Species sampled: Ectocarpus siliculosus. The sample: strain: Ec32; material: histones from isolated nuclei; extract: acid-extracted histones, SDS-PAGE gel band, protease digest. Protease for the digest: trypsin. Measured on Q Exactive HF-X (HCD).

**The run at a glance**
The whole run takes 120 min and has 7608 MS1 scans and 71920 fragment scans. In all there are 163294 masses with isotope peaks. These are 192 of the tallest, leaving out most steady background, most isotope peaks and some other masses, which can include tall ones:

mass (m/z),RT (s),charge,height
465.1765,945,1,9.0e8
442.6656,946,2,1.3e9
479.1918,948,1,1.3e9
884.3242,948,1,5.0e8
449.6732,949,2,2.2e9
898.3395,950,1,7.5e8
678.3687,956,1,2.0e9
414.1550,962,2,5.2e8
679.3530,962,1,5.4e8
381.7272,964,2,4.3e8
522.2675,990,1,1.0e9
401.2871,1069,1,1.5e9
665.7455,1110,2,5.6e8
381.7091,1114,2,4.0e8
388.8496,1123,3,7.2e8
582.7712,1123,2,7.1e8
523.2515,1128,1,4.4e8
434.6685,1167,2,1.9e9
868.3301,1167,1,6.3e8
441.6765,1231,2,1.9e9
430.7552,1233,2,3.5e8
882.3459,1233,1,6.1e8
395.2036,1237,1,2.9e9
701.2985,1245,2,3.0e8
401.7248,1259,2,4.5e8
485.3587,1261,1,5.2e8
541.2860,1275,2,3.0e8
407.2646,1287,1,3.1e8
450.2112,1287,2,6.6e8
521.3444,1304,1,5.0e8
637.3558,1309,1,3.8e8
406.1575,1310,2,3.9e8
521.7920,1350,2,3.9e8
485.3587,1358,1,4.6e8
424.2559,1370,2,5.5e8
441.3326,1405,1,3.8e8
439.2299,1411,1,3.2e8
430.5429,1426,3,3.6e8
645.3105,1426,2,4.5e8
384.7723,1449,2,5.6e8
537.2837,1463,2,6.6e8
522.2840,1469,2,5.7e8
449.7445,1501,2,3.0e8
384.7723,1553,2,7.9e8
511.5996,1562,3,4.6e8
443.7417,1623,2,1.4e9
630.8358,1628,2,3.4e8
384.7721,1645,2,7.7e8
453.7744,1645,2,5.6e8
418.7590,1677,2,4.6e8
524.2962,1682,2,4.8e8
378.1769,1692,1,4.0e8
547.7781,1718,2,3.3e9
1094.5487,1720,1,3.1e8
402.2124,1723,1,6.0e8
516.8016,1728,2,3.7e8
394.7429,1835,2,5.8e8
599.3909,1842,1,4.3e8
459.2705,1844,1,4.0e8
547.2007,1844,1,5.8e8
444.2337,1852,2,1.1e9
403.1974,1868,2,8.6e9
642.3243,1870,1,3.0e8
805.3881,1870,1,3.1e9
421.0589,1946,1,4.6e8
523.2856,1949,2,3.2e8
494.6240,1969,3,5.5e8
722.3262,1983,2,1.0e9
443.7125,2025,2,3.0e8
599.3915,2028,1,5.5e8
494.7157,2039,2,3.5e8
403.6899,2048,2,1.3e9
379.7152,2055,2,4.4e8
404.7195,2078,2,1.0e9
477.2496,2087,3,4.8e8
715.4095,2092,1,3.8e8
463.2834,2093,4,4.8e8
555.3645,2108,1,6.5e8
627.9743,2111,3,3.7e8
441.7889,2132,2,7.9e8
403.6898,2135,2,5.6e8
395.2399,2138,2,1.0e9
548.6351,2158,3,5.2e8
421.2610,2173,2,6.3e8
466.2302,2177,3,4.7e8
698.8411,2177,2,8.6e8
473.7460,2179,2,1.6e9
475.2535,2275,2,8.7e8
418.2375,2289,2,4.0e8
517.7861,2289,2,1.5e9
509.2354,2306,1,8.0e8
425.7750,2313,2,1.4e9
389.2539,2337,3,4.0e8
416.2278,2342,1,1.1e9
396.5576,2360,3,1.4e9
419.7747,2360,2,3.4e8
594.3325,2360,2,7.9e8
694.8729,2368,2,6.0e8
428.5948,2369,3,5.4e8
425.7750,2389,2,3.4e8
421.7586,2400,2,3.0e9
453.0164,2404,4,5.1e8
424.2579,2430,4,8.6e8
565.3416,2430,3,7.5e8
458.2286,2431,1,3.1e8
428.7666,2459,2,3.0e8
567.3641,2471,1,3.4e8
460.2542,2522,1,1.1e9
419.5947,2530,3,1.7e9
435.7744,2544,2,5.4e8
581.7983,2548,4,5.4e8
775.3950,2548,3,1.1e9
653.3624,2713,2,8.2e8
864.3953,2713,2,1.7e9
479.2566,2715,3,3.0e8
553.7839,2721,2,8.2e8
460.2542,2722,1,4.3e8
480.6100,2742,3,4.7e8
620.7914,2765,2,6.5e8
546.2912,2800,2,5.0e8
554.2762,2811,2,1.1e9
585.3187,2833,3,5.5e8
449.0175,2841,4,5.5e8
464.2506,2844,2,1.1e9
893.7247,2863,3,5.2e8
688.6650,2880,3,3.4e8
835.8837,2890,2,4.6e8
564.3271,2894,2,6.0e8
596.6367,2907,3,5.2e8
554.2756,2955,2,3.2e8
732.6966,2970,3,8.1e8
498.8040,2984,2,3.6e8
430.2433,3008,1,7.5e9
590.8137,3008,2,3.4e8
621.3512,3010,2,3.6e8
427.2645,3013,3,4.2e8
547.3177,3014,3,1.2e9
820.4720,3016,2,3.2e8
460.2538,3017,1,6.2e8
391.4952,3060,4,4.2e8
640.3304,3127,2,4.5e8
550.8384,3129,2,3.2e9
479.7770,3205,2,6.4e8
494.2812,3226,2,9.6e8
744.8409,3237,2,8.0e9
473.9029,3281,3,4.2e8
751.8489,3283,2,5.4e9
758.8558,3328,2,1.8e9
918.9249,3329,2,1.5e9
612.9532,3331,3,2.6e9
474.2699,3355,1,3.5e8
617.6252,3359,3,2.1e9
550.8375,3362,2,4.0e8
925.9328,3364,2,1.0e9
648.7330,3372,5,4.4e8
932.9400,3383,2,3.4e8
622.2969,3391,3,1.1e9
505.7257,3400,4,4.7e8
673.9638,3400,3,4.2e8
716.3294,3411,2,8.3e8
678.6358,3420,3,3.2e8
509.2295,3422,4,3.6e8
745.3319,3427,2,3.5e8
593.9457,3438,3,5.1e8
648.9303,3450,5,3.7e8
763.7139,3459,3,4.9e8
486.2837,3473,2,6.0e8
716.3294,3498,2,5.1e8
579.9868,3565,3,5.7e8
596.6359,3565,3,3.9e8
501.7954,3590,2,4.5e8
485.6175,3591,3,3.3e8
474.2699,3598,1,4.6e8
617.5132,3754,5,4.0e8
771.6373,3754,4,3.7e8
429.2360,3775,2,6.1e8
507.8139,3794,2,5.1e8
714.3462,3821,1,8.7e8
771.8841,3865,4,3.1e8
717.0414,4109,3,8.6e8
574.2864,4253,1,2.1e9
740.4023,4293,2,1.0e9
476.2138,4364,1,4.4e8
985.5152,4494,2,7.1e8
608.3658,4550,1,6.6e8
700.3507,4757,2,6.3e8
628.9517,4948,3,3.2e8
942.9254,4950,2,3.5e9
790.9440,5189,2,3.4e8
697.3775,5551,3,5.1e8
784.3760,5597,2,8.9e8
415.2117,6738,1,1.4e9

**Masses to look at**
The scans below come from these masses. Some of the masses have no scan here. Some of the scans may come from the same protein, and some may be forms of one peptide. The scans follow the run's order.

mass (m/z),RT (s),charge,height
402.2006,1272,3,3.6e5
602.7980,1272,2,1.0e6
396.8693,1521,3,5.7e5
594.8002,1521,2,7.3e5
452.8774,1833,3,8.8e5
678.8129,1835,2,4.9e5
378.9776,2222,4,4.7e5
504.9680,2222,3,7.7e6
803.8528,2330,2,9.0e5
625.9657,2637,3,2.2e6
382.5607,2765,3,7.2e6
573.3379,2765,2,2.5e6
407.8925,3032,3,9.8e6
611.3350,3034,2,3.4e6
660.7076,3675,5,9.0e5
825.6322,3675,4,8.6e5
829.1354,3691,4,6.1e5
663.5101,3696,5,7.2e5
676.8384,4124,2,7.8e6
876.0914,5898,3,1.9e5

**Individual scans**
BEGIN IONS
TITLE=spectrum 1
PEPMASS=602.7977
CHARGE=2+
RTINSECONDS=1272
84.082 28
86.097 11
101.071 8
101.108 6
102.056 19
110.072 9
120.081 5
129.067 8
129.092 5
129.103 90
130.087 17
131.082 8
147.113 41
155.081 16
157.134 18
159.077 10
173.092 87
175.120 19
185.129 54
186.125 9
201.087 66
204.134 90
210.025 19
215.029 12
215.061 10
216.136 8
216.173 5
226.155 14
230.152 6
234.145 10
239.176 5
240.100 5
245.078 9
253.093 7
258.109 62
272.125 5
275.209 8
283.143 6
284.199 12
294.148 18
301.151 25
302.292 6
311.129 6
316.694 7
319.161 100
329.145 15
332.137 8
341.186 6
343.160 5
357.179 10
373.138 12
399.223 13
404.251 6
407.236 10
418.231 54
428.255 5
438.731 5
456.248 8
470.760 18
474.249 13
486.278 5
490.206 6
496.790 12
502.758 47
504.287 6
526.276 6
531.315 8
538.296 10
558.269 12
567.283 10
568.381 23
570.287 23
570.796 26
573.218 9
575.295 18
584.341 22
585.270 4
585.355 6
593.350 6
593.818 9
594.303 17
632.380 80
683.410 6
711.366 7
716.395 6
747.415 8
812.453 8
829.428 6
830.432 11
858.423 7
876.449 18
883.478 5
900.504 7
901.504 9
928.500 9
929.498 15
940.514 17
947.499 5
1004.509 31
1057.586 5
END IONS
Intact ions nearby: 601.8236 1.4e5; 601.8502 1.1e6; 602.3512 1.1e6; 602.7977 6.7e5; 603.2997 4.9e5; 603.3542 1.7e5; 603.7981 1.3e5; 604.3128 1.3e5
Peptide call: AEGAEDPKIM[Oxidation]K (prob. 99%)
Source protein: Haloacid dehalogenase-like hydrolase (Esi_0080_0016, D7G792)
Peaks accounted for: 84.082 [imm K-17]; 86.097 [imm L/I]; 101.108 [imm K]; 102.056 [imm E]; 129.103 [y1-18]; 130.087 [y1-17]; 147.113 [y1]; 173.092 [a2]; 201.087 [b2]; 230.152 [y2-64]; 240.100 [b3-18]; 258.109 [b3]; 294.148 [y2]; 301.151 [a4]; 316.694 [y5^2+]; 329.145 [b4]; 373.138 [GAED internal]; 407.236 [y3]; 438.731 [y7^2+]; 470.760 [y9-64^2+]; 474.249 [y8^2+]; 486.278 [PKIM[Oxidation] internal]; 502.758 [y9^2+]; 558.269 [y10-18^2+]; 567.283 [y10^2+]; 568.381 [y5-64]; 570.796 [precursor-64^2+]; 573.218 [b6]; 632.380 [y5]; 683.410 [y6-64]; 747.415 [y6]; 812.453 [y7-64]; 876.449 [y7]; 940.514 [y9-64]; 947.499 [y8]; 1004.509 [y9]

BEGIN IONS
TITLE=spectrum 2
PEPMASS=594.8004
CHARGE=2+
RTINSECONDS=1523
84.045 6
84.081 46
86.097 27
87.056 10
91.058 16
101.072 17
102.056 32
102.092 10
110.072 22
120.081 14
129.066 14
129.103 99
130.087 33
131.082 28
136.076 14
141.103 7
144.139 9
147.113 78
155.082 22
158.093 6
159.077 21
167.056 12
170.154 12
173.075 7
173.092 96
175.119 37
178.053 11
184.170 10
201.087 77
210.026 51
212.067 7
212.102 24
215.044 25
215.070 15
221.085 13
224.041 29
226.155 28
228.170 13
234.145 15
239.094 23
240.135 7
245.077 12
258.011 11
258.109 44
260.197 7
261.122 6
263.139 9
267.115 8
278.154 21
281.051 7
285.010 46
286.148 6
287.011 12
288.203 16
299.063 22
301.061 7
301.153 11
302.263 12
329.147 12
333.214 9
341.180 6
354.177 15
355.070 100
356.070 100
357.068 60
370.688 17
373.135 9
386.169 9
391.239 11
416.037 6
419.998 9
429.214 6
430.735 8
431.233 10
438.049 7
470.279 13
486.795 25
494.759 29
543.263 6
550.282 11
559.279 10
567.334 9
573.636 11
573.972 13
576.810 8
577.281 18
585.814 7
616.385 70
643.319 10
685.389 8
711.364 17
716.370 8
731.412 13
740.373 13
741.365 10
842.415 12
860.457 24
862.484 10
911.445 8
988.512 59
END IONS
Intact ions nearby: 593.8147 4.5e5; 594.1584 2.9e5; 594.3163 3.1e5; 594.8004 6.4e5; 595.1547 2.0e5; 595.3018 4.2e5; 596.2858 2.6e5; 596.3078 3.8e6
Relative to scan 1, this peptide measures about 15.99 Da lighter. The peaks in common include that scan's b2, b3, b4 and y1. Moved by the same mass: that scan's y2 to 278.154, y3 to 391.239, y5 to 616.385, y6 to 731.412, y7 to 860.457.
Peptide call: AEGAEDPKIMK (prob. 99%)
Source protein: Haloacid dehalogenase-like hydrolase (Esi_0080_0016, D7G792)
Peaks accounted for: 84.045 [imm E-18]; 84.081 [imm K-17]; 86.097 [imm L/I]; 102.056 [imm E]; 129.103 [y1-18]; 130.087 [y1-17]; 147.113 [y1]; 173.092 [a2]; 201.087 [b2]; 258.109 [b3]; 261.122 [y2-17]; 278.154 [y2]; 301.153 [a4]; 329.147 [b4]; 341.180 [DPK internal]; 373.135 [GAED internal]; 391.239 [y3]; 430.735 [y7^2+]; 470.279 [PKIM internal]; 494.759 [y9^2+]; 550.282 [y10-18^2+]; 559.279 [y10^2+]; 616.385 [y5]; 731.412 [y6]; 860.457 [y7]; 911.445 [b9]; 988.512 [y9]

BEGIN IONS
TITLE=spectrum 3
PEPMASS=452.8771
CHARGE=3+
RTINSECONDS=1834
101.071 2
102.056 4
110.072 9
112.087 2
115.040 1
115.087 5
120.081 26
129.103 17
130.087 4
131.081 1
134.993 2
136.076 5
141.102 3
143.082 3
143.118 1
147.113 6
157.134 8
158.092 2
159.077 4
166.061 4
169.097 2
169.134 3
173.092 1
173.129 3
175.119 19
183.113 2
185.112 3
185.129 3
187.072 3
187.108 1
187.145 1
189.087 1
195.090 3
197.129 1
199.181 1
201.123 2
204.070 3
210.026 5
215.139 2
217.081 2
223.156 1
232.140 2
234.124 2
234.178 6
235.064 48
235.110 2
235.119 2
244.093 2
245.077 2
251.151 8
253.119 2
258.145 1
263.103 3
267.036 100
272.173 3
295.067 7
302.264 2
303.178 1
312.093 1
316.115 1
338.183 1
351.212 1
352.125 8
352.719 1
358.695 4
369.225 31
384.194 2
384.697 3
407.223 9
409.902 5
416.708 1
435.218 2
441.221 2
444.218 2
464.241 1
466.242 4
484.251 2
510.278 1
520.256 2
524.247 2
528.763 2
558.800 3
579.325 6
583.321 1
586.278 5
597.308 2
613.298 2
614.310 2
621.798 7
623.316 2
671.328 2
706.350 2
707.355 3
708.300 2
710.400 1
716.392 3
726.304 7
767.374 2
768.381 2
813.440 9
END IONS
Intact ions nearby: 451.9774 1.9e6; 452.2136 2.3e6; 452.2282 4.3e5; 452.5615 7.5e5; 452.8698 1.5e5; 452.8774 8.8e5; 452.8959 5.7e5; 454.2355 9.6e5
Peptide call: IHSGESDFDPPR (prob. 99%)
Source protein: Haloacid dehalogenase-like hydrolase (Esi_0080_0016, D7G792)
Peaks accounted for: 102.056 [imm E]; 110.072 [imm H]; 112.087 [imm R-17]; 120.081 [imm F]; 158.092 [y1-17]; 175.119 [y1]; 223.156 [a2]; 251.151 [b2]; 272.173 [y2]; 338.183 [b3]; 351.212 [y3-18]; 369.225 [y3]; 466.242 [y4-18]; 484.251 [y4]; 524.247 [b5]; 708.300 [b7-18]; 726.304 [b7]

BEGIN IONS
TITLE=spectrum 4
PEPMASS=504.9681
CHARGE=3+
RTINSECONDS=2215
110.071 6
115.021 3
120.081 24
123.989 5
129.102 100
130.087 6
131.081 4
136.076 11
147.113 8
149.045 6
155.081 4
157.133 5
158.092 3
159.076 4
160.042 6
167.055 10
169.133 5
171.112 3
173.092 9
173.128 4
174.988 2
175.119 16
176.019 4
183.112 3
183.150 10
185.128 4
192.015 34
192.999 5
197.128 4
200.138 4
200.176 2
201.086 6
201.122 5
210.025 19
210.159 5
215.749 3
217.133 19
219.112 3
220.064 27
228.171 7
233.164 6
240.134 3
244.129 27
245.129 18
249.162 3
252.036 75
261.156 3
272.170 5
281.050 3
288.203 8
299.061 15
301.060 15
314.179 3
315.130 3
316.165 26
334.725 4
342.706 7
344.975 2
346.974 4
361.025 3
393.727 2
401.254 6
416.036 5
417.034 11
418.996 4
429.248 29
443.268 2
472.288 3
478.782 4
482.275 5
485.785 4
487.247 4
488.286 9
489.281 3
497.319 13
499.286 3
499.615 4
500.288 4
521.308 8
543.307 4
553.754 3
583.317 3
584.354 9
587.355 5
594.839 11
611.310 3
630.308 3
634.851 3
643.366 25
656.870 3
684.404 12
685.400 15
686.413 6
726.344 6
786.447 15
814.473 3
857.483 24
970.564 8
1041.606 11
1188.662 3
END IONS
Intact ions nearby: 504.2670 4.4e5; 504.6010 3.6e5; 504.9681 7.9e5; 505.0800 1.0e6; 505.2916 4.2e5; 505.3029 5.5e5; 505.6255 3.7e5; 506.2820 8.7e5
Peptide call: KVPFAIATTSPKPR (prob. 99%)
Source protein: Haloacid dehalogenase-like hydrolase (Esi_0080_0016, D7G792)
Peaks accounted for: 120.081 [imm F]; 158.092 [y1-17]; 175.119 [y1]; 200.176 [a2]; 210.159 [b2-18]; 228.171 [b2]; 249.162 [y4^2+]; 272.170 [y2]; 316.165 [PFA internal]; 393.727 [y7^2+]; 429.248 [y8^2+]; 472.288 [b4]; 485.785 [y9^2+]; 497.319 [y4]; 499.286 [precursor-17^3+]; 500.288 [PFAIA internal]; 521.308 [y10^2+]; 584.354 [y5]; 594.839 [y11^2+]; 634.851 [y12-17^2+]; 643.366 [y12^2+]; 685.400 [y6]; 786.447 [y7]; 857.483 [y8]; 970.564 [y9]; 1041.606 [y10]; 1188.662 [y11]

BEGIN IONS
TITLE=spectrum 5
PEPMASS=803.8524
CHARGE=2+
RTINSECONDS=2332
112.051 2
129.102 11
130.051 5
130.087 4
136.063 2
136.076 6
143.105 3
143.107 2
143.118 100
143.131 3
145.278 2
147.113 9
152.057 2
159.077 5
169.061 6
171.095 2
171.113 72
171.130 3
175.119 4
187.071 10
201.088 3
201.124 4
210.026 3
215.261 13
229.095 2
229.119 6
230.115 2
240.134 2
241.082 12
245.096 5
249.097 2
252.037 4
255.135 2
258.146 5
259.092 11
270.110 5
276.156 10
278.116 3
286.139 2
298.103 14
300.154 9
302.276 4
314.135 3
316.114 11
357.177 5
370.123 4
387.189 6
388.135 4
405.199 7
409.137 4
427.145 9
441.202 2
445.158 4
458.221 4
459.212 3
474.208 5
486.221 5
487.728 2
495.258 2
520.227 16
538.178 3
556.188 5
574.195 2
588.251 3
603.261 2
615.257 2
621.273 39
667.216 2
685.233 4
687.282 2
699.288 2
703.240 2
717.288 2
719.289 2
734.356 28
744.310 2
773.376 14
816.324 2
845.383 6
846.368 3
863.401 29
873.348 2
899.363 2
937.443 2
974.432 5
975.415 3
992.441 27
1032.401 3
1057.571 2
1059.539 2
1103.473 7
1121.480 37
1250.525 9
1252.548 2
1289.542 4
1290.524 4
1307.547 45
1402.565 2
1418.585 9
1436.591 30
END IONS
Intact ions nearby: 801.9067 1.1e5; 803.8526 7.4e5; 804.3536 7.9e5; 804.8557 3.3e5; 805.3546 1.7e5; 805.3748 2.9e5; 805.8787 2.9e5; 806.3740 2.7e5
Peptide call: AVEGEEEELTDEEK (prob. 99%)
Source protein: Haloacid dehalogenase-like hydrolase (Esi_0080_0016, D7G792)
Peaks accounted for: 129.102 [y1-18]; 130.087 [y1-17]; 143.118 [a2]; 147.113 [y1]; 159.077 [EG-28 internal]; 169.061 [EG-18 internal]; 171.113 [b2]; 187.071 [EG internal]; 201.124 [VE-28 internal]; 229.119 [VE internal]; 241.082 [EE-18 internal]; 258.146 [y2-18]; 259.092 [EE internal]; 276.156 [y2]; 286.139 [VEG internal]; 298.103 [EGE-18 internal]; 300.154 [b3]; 316.114 [EGE internal]; 357.177 [b4]; 370.123 [EEE-18 internal]; 387.189 [y3-18]; 388.135 [EEE internal]; 405.199 [y3]; 445.158 [EGEE internal]; 459.212 [ELTD internal]; 486.221 [b5]; 520.227 [y4]; 603.261 [y5-18]; 615.257 [b6]; 621.273 [y5]; 734.356 [y6]; 744.310 [b7]; 845.383 [y7-18]; 846.368 [y7-17]; 863.401 [y7]; 873.348 [b8]; 974.432 [y8-18]; 975.415 [y8-17]; 992.441 [y8]; 1103.473 [y9-18]; 1121.480 [y9]; 1250.525 [y10]; 1289.542 [y11-18]; 1290.524 [y11-17]; 1307.547 [y11]; 1418.585 [y12-18]; 1436.591 [y12]

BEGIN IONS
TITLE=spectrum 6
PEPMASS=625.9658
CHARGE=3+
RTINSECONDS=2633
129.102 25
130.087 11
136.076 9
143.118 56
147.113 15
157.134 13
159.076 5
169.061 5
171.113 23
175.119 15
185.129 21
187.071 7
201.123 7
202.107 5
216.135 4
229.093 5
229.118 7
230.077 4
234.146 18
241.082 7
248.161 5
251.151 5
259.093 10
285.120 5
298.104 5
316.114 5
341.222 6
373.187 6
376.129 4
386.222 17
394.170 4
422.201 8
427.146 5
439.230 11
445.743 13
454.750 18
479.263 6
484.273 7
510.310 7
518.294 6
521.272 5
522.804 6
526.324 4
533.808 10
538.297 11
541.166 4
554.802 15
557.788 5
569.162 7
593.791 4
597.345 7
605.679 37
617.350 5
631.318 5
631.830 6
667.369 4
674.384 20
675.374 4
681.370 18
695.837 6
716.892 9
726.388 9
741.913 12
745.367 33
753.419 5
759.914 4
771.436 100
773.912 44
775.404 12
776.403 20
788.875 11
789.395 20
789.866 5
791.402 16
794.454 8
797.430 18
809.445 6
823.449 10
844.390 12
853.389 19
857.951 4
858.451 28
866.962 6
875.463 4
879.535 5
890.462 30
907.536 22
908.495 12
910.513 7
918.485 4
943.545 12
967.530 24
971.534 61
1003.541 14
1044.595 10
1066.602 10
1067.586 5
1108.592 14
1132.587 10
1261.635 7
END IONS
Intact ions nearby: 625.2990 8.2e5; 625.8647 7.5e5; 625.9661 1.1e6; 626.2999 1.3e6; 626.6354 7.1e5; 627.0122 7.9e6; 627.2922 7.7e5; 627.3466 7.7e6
Relative to scan 5, this peptide measures about 269.19 Da heavier. Recurring here: that scan's b2. Moved by the same mass: scan 5's y3 to 674.384 (y5 here), y5 to 890.462 (y7 here), y6 to 1003.541 (y8 here), y7 to 1132.587 (y9 here), y8 to 1261.635 (y10 here).
Peptide call: AVEGEEEELTDEEKLR (prob. 99%)
Source protein: Haloacid dehalogenase-like hydrolase (Esi_0080_0016, D7G792)
Peaks accounted for: 143.118 [a2]; 171.113 [b2]; 175.119 [y1]; 557.788 [y9-18^2+]; 631.318 [y10^2+]; 674.384 [y5]; 695.837 [y11^2+]; 788.875 [y13^2+]; 844.390 [y14-18^2+]; 853.389 [y14^2+]; 890.462 [y7]; 1003.541 [y8]; 1132.587 [y9]; 1261.635 [y10]

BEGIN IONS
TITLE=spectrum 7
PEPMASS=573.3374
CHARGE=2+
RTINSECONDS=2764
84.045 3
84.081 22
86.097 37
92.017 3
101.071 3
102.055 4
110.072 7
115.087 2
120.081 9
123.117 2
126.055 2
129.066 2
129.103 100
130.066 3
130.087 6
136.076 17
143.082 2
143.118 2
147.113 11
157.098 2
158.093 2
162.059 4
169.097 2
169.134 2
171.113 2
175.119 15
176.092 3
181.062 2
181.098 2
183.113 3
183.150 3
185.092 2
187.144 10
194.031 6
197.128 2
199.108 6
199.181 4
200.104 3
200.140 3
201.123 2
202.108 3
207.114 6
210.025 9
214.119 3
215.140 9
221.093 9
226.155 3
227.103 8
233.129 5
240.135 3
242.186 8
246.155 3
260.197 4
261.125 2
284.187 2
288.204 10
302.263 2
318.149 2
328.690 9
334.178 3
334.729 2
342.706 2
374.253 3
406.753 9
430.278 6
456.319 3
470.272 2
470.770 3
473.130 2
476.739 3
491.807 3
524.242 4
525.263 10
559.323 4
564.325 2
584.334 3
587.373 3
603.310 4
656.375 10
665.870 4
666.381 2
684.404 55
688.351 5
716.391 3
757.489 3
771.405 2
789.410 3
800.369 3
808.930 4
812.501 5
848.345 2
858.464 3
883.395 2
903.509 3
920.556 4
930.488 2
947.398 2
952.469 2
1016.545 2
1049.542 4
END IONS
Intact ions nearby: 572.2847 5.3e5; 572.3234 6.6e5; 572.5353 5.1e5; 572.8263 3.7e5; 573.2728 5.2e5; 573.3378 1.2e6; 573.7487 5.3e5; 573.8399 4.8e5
Peptide call: YGLKPLGELR (prob. 99%)
Source protein: Haloacid dehalogenase-like hydrolase (Esi_0080_0016, D7G792)
Peaks accounted for: 84.045 [imm E-18]; 84.081 [imm K-17]; 86.097 [imm L/I]; 102.055 [imm E]; 136.076 [imm Y]; 158.093 [y1-17]; 175.119 [y1]; 221.093 [b2]; 288.204 [y2]; 334.178 [b3]; 342.706 [y6^2+]; 406.753 [y7^2+]; 491.807 [y9^2+]; 559.323 [b5]; 684.404 [y6]; 812.501 [y7]; 858.464 [b8]
Probably co-isolated: NM[Oxidation]KLDDDVDPEAIAR, charge 3, m/z 573.27; its peaks: 246.155 [y2]; 430.278 [y4]; 656.375 [y6]; 771.405 [y7]; 848.345 [b7]

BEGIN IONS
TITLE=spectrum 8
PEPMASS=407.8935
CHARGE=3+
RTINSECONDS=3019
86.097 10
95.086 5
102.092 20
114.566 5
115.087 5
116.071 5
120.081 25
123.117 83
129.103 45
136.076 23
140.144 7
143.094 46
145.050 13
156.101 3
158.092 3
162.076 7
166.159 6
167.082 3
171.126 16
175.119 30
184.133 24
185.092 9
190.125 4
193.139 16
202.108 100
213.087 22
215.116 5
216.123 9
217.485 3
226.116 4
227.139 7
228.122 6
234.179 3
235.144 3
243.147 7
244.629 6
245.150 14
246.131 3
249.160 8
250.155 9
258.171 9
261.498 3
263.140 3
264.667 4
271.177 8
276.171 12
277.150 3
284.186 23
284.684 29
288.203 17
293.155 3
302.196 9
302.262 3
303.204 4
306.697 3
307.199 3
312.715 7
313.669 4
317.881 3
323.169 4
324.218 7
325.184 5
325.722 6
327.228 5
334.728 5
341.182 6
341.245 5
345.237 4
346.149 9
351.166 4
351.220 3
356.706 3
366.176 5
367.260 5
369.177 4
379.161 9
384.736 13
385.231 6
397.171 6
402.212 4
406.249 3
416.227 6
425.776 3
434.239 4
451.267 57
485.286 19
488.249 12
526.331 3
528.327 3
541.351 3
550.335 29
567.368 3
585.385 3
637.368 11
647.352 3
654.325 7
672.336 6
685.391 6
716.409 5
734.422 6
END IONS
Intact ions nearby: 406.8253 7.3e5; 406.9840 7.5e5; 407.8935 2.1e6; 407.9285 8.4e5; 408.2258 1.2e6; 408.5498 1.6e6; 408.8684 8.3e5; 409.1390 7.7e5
Peptide call: FKPDPSVYLR (prob. 99%)
Source protein: Haloacid dehalogenase-like hydrolase (Esi_0080_0016, D7G792)
Peaks accounted for: 86.097 [imm L/I]; 120.081 [imm F]; 136.076 [imm Y]; 158.092 [y1-17]; 175.119 [y1]; 244.629 [b4^2+]; 271.177 [y2-17]; 276.171 [b2]; 288.203 [y2]; 293.155 [b5^2+]; 341.182 [KPD internal]; 397.171 [PDPS internal]; 434.239 [y3-17]; 451.267 [y3]; 488.249 [b4]; 550.335 [y4]; 637.368 [y5]; 654.325 [b6-18]; 672.336 [b6]; 716.409 [y6-18]; 734.422 [y6]

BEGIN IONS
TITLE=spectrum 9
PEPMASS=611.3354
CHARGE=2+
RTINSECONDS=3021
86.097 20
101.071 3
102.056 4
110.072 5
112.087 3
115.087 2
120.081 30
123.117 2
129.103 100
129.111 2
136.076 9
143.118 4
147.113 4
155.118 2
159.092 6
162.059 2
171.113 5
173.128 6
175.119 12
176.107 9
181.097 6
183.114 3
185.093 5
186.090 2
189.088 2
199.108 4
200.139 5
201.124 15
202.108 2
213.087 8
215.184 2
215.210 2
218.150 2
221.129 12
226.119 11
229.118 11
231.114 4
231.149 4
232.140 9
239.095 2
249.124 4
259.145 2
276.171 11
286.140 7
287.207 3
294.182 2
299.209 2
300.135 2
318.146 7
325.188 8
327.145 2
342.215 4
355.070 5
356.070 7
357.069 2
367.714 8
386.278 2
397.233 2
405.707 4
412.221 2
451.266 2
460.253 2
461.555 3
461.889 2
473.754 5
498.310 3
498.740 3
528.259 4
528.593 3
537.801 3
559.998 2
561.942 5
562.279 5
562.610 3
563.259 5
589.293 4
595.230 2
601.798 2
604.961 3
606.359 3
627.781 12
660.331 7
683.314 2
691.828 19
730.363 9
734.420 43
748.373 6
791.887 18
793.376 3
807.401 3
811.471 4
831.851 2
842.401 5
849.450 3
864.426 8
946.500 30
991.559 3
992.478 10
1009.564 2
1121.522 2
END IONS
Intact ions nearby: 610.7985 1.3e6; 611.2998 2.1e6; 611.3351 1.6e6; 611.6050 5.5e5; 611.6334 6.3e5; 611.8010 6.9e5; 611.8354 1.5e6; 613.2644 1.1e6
Same neutral mass as scan 8, at another charge and at about the same time. Recurring here: scan 8's b2, y1, y3 and y6.
Peptide call: FKPDPSVYLR (prob. 99%)
Source protein: Haloacid dehalogenase-like hydrolase (Esi_0080_0016, D7G792)
Peaks accounted for: 86.097 [imm L/I]; 112.087 [imm R-17]; 120.081 [imm F]; 136.076 [imm Y]; 175.119 [y1]; 259.145 [b2-17]; 276.171 [b2]; 367.714 [y6^2+]; 451.266 [y3]; 473.754 [y8^2+]; 537.801 [y9^2+]; 734.420 [y6]; 849.450 [y7]; 946.500 [y8]

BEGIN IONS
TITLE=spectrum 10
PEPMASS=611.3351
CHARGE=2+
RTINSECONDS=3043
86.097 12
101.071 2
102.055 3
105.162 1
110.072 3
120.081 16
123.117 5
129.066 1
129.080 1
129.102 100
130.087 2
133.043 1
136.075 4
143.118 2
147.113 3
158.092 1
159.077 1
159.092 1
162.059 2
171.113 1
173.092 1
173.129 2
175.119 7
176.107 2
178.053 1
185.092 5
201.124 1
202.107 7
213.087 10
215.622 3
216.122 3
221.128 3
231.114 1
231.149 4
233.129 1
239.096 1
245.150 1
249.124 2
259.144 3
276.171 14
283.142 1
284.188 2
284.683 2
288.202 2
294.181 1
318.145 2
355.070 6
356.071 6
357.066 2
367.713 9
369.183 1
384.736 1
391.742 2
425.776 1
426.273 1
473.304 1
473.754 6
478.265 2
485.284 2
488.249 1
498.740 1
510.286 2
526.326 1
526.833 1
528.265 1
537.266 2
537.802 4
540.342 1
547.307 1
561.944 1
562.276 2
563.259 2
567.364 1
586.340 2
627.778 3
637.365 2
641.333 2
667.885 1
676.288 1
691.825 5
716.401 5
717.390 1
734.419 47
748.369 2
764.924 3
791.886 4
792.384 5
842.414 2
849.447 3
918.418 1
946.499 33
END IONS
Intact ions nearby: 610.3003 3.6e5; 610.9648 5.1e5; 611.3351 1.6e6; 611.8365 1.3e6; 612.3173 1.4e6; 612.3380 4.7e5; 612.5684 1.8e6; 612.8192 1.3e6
The same precursor as scan 9 and at about the same time. The peaks in common include scan 9's b2, y1, y6, y6^2+, y7, y8, y8^2+ and y9^2+.
Peptide call: FKPDPSVYLR (prob. 99%)
Source protein: Haloacid dehalogenase-like hydrolase (Esi_0080_0016, D7G792)
Peaks accounted for: 86.097 [imm L/I]; 120.081 [imm F]; 136.075 [imm Y]; 158.092 [y1-17]; 175.119 [y1]; 259.144 [b2-17]; 276.171 [b2]; 288.202 [y2]; 367.713 [y6^2+]; 473.754 [y8^2+]; 488.249 [b4]; 537.802 [y9^2+]; 637.365 [y5]; 716.401 [y6-18]; 717.390 [y6-17]; 734.419 [y6]; 849.447 [y7]; 946.499 [y8]

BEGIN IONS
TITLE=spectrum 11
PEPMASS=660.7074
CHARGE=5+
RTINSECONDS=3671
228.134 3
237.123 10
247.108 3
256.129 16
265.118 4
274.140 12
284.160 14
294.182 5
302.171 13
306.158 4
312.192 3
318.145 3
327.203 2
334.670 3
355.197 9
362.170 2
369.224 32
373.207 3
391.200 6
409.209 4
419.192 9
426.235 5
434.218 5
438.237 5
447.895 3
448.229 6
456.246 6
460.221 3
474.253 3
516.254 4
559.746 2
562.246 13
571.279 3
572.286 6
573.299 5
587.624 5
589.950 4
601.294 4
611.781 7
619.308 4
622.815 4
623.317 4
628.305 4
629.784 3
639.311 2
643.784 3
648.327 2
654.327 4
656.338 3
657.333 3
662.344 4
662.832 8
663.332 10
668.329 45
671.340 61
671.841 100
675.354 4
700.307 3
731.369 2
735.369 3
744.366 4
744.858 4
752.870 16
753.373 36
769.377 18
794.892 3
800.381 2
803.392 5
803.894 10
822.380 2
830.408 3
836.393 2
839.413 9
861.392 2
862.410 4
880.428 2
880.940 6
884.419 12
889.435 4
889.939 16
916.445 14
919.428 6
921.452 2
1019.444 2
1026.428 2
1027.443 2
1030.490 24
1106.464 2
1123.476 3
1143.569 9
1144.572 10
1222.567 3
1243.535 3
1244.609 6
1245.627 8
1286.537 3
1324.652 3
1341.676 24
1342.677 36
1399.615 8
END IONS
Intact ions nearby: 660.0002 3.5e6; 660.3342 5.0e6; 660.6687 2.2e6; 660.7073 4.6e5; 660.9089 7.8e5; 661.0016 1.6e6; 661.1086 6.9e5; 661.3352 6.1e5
Peptide call: VPASVHAC[Carbamidomethyl]GLDDYFPADKIHSGESDFDPPR (prob. 90%)
Source protein: Haloacid dehalogenase-like hydrolase (Esi_0080_0016, D7G792)
Peaks accounted for: 327.203 [a4]; 355.197 [b4]; 369.224 [y3]; 589.950 [y16^3+]; 611.781 [b12^2+]; 800.381 [y14^2+]; 861.392 [b9-18]; 884.419 [y16^2+]; 1019.444 [y9]; 1030.490 [y18-18^2+]; 1106.464 [y10]; 1222.567 [b12]; 1243.535 [y11]; 1399.615 [b26-18^2+]
Probably co-isolated: SITATYPTLNFTPHQMR, charge 3, m/z 660.00; its peaks: 302.171 [b3]; 306.158 [y2]; 373.207 [b4]; 434.218 [y3]; 474.253 [b5]; 571.279 [y4]; 668.329 [y5]; 769.377 [y6]; 916.445 [y7]; 1143.569 [y9]; 1341.676 [y11]

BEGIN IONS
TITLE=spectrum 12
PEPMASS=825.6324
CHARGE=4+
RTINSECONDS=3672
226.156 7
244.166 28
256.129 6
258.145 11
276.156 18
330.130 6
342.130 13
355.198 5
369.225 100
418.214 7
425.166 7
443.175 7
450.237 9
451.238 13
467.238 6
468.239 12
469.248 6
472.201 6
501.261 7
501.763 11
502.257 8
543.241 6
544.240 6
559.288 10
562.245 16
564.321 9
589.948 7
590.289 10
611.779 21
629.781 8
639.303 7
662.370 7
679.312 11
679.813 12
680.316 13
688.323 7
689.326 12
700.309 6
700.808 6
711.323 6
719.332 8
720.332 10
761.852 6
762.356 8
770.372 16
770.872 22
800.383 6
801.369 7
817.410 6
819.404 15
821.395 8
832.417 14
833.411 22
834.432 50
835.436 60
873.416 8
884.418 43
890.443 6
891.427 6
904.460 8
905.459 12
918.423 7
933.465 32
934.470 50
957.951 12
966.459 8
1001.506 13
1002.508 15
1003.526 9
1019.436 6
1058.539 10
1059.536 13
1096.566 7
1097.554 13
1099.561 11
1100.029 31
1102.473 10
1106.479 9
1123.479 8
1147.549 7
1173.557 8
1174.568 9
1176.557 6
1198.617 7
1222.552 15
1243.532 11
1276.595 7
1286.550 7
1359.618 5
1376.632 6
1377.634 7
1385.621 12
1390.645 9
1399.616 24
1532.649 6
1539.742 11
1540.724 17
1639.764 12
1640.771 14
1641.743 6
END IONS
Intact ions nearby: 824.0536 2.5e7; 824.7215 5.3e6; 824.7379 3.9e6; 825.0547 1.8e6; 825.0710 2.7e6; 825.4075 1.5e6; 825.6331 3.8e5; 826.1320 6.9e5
The same neutral mass as scan 11, at another charge and at about the same time. Shared peaks include that scan's b12^2+, y3, y9, y10, y11, y14^2+, y16^2+ and y16^3+.
Peptide call: VPASVHAC[Carbamidomethyl]GLDDYFPADKIHSGESDFDPPR (prob. 90%)
Source protein: Haloacid dehalogenase-like hydrolase (Esi_0080_0016, D7G792)
Peaks accounted for: 256.129 [PAS internal]; 258.145 [ASV internal]; 355.198 [b4]; 369.225 [y3]; 589.948 [y16^3+]; 611.779 [b12^2+]; 662.370 [b7]; 800.383 [y14^2+]; 884.418 [y16^2+]; 957.951 [y17^2+]; 1019.436 [y9]; 1106.479 [y10]; 1222.552 [b12]; 1243.532 [y11]; 1385.621 [b13]; 1399.616 [b26-18^2+]

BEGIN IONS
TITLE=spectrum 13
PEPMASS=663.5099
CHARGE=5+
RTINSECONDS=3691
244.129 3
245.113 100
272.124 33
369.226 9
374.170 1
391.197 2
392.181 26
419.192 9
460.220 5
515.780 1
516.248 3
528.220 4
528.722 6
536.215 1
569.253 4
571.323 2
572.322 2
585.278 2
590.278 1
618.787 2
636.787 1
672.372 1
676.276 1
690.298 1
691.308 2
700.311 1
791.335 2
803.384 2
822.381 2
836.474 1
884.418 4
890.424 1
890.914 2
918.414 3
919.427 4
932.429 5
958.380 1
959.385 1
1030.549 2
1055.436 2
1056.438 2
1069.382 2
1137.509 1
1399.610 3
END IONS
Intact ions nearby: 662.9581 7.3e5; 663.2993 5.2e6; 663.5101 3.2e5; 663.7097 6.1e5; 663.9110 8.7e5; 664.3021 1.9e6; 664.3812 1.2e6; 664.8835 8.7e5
Peptide call: VPASVHAC[Propionamide]GLDDYFPADKIHSGESDFDPPR (prob. 30%) or anything else (prob. 70%)
Source protein: Haloacid dehalogenase-like hydrolase (Esi_0080_0016, D7G792), if the peptide is right
Peaks accounted for: 369.226 [y3]; 618.787 [b12^2+]; 691.308 [b13-18^2+]; 700.311 [b13^2+]; 822.381 [b15^2+]; 884.418 [y16^2+]; 1399.610 [b13]

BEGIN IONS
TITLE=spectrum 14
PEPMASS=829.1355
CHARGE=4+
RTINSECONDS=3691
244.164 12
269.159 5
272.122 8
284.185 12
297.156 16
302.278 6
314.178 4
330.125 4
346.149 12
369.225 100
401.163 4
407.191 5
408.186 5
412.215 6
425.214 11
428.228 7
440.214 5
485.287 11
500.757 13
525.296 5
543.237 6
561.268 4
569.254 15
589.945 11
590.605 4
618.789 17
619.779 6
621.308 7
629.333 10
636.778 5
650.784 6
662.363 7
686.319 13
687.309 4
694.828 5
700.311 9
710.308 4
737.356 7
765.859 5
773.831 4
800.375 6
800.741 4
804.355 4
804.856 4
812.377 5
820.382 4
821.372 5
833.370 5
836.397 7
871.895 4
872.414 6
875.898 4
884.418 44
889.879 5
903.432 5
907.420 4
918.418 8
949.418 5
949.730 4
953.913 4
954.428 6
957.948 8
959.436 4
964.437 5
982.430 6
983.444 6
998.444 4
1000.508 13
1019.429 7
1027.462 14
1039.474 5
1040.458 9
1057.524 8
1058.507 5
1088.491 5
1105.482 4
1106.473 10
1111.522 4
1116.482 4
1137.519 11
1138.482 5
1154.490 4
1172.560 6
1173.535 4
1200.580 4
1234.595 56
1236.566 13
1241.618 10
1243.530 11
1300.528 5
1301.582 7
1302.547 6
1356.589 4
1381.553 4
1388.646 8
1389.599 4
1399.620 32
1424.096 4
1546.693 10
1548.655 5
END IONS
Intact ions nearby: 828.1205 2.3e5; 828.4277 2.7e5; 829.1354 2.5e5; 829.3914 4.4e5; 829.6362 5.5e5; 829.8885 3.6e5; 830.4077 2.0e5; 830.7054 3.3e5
Peptide call: VPASVHAC[Propionamide]GLDDYFPADKIHSGESDFDPPR (prob. 35%) or anything else (prob. 65%)
Source protein: Haloacid dehalogenase-like hydrolase (Esi_0080_0016, D7G792), if the peptide is right
Peaks accounted for: 369.225 [y3]; 401.163 [GLDD internal]; 408.186 [y7-18^2+]; 412.215 [PADK internal]; 525.296 [PADKI internal]; 561.268 [b11^2+]; 589.945 [y16^3+]; 618.789 [b12^2+]; 662.363 [b7]; 700.311 [b13^2+]; 800.375 [y14^2+]; 833.370 [y7]; 836.397 [b8]; 875.898 [y16-17^2+]; 884.418 [y16^2+]; 949.418 [y17-17^2+]; 957.948 [y17^2+]; 982.430 [b27^3+]; 1019.429 [y9]; 1039.474 [y18^2+]; 1088.491 [y19-17^2+]; 1106.473 [y10]; 1154.490 [y20^2+]; 1236.566 [b12]; 1243.530 [y11]; 1356.589 [y12]; 1399.620 [b13]; 1546.693 [b14]

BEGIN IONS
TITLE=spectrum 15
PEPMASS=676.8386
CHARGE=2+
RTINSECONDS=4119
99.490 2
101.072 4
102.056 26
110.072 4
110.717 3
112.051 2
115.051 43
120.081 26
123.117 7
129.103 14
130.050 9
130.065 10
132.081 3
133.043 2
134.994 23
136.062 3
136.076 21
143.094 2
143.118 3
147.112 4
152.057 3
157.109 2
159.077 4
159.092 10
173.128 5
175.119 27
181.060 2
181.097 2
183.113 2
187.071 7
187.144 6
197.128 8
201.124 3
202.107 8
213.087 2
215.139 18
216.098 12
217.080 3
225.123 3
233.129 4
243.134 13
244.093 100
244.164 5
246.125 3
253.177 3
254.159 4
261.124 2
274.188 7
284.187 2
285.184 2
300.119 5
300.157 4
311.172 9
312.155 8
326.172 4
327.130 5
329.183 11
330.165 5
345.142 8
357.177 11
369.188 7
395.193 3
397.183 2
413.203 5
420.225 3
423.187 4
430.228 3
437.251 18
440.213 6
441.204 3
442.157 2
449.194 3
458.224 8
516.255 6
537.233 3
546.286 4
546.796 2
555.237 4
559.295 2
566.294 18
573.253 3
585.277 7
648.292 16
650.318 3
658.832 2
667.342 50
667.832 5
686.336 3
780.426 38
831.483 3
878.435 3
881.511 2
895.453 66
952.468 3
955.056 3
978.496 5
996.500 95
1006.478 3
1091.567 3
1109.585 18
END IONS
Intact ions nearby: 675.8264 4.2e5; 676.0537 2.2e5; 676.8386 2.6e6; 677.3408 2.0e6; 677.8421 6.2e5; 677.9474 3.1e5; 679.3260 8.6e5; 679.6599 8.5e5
Peptide call: GGELTDLTEYVR (prob. 99%)
Source protein: Haloacid dehalogenase-like hydrolase (Esi_0080_0016, D7G792)
Peaks accounted for: 102.056 [imm E]; 115.051 [b2]; 136.076 [imm Y]; 157.109 [y1-18]; 159.077 [GE-28 internal]; 175.119 [y1]; 187.071 [GE internal]; 187.144 [LT-28 internal]; 197.128 [LT-18 internal]; 215.139 [LT internal]; 216.098 [a3]; 225.123 [EL-18 internal]; 243.134 [EL internal]; 244.093 [b3]; 274.188 [y2]; 300.157 [GEL internal]; 312.155 [LTD-18 internal]; 329.183 [a4]; 330.165 [LTD internal]; 357.177 [b4]; 420.225 [y3-17]; 430.228 [a5]; 437.251 [y3]; 440.213 [b5-18]; 458.224 [b5]; 546.286 [y9-18^2+]; 555.237 [b6-18]; 566.294 [y4]; 573.253 [b6]; 650.318 [y5-17]; 667.342 [y5]; 667.832 [precursor-18^2+]; 686.336 [b7]; 780.426 [y6]; 878.435 [y7-17]; 895.453 [y7]; 978.496 [y8-18]; 996.500 [y8]; 1091.567 [y9-18]; 1109.585 [y9]

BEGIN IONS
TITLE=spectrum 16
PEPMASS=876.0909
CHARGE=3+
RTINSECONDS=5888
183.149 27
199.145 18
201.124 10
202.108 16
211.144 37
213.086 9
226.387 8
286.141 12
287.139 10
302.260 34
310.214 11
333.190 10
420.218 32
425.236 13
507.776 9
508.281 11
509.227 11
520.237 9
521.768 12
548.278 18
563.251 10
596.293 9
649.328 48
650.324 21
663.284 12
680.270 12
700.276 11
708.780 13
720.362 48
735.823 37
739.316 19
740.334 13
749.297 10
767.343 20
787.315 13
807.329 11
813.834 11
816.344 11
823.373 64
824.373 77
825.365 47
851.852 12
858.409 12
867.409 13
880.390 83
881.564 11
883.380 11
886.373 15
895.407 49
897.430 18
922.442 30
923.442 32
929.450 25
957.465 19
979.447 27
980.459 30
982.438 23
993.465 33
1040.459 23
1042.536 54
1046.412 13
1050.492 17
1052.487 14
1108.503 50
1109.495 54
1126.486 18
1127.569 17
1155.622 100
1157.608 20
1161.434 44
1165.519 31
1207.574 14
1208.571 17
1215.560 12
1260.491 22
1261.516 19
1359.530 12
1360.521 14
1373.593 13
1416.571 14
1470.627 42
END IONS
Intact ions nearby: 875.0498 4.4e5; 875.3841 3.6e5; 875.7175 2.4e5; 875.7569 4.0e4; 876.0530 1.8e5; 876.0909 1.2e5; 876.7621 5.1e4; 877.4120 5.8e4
Peptide call: VVVDNMRDLIPLVDC[Carbamidomethyl]FTEC[Carbamidomethyl]MAK at M+1 (prob. 99%)
Source protein: Haloacid dehalogenase-like hydrolase (Esi_0080_0016, D7G792)
Peaks accounted for: 199.145 [b2]; 201.124 [y2-17]; 310.214 [PLV internal]; 425.236 [PLVD internal]; 509.227 [y4]; 521.768 [b9^2+]; 735.823 [y12^2+]; 739.316 [y6]; 886.373 [y7]; 897.430 [y15-18^2+]; 929.450 [b8]; 1042.536 [b9]; 1046.412 [y8]; 1050.492 [b18-17^2+]; 1155.622 [b10]; 1161.434 [y9]; 1260.491 [y10]; 1373.593 [y11]; 1470.627 [y12]

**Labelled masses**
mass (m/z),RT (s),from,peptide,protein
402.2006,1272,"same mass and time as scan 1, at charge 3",AEGAEDPKIM[Oxidation]K,Haloacid dehalogenase-like hydrolase (D7G792)
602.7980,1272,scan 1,AEGAEDPKIM[Oxidation]K,Haloacid dehalogenase-like hydrolase (D7G792)
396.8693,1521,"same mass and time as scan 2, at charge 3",AEGAEDPKIMK,Haloacid dehalogenase-like hydrolase (D7G792)
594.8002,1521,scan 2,AEGAEDPKIMK,Haloacid dehalogenase-like hydrolase (D7G792)
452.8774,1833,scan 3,IHSGESDFDPPR,Haloacid dehalogenase-like hydrolase (D7G792)
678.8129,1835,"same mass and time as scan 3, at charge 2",IHSGESDFDPPR,Haloacid dehalogenase-like hydrolase (D7G792)
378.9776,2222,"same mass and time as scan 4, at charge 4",KVPFAIATTSPKPR,Haloacid dehalogenase-like hydrolase (D7G792)
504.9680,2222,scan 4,KVPFAIATTSPKPR,Haloacid dehalogenase-like hydrolase (D7G792)
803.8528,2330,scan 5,AVEGEEEELTDEEK,Haloacid dehalogenase-like hydrolase (D7G792)
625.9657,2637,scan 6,AVEGEEEELTDEEKLR,Haloacid dehalogenase-like hydrolase (D7G792)
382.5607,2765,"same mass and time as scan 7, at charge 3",YGLKPLGELR,Haloacid dehalogenase-like hydrolase (D7G792)
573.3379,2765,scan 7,YGLKPLGELR,Haloacid dehalogenase-like hydrolase (D7G792)
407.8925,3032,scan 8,FKPDPSVYLR,Haloacid dehalogenase-like hydrolase (D7G792)
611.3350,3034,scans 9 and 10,FKPDPSVYLR,Haloacid dehalogenase-like hydrolase (D7G792)
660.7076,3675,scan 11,VPASVHAC[Carbamidomethyl]GLDDYFPADKIHSGESDFDPPR,Haloacid dehalogenase-like hydrolase (D7G792)
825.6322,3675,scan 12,VPASVHAC[Carbamidomethyl]GLDDYFPADKIHSGESDFDPPR,Haloacid dehalogenase-like hydrolase (D7G792)
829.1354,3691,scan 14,VPASVHAC[Propionamide]GLDDYFPADKIHSGESDFDPPR (only a guess),"Haloacid dehalogenase-like hydrolase (D7G792), if the peptide is right"
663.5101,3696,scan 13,VPASVHAC[Propionamide]GLDDYFPADKIHSGESDFDPPR (only a guess),"Haloacid dehalogenase-like hydrolase (D7G792), if the peptide is right"
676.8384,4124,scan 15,GGELTDLTEYVR,Haloacid dehalogenase-like hydrolase (D7G792)
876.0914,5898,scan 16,VVVDNMRDLIPLVDC[Carbamidomethyl]FTEC[Carbamidomethyl]MAK at M+1,Haloacid dehalogenase-like hydrolase (D7G792)

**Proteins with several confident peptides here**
- Scans 1, 2, 3, 4, 5, 6, 7, 8, 9, 10, 11, 12, 15 and 16: 10 peptides of Haloacid dehalogenase-like hydrolase (Esi_0080_0016, D7G792). These scans cover residues 68-83, 137-148, 179-189, 198-207, 248-301 and 362-383 of its 405 residues. Scans 13 and 14 may belong here too.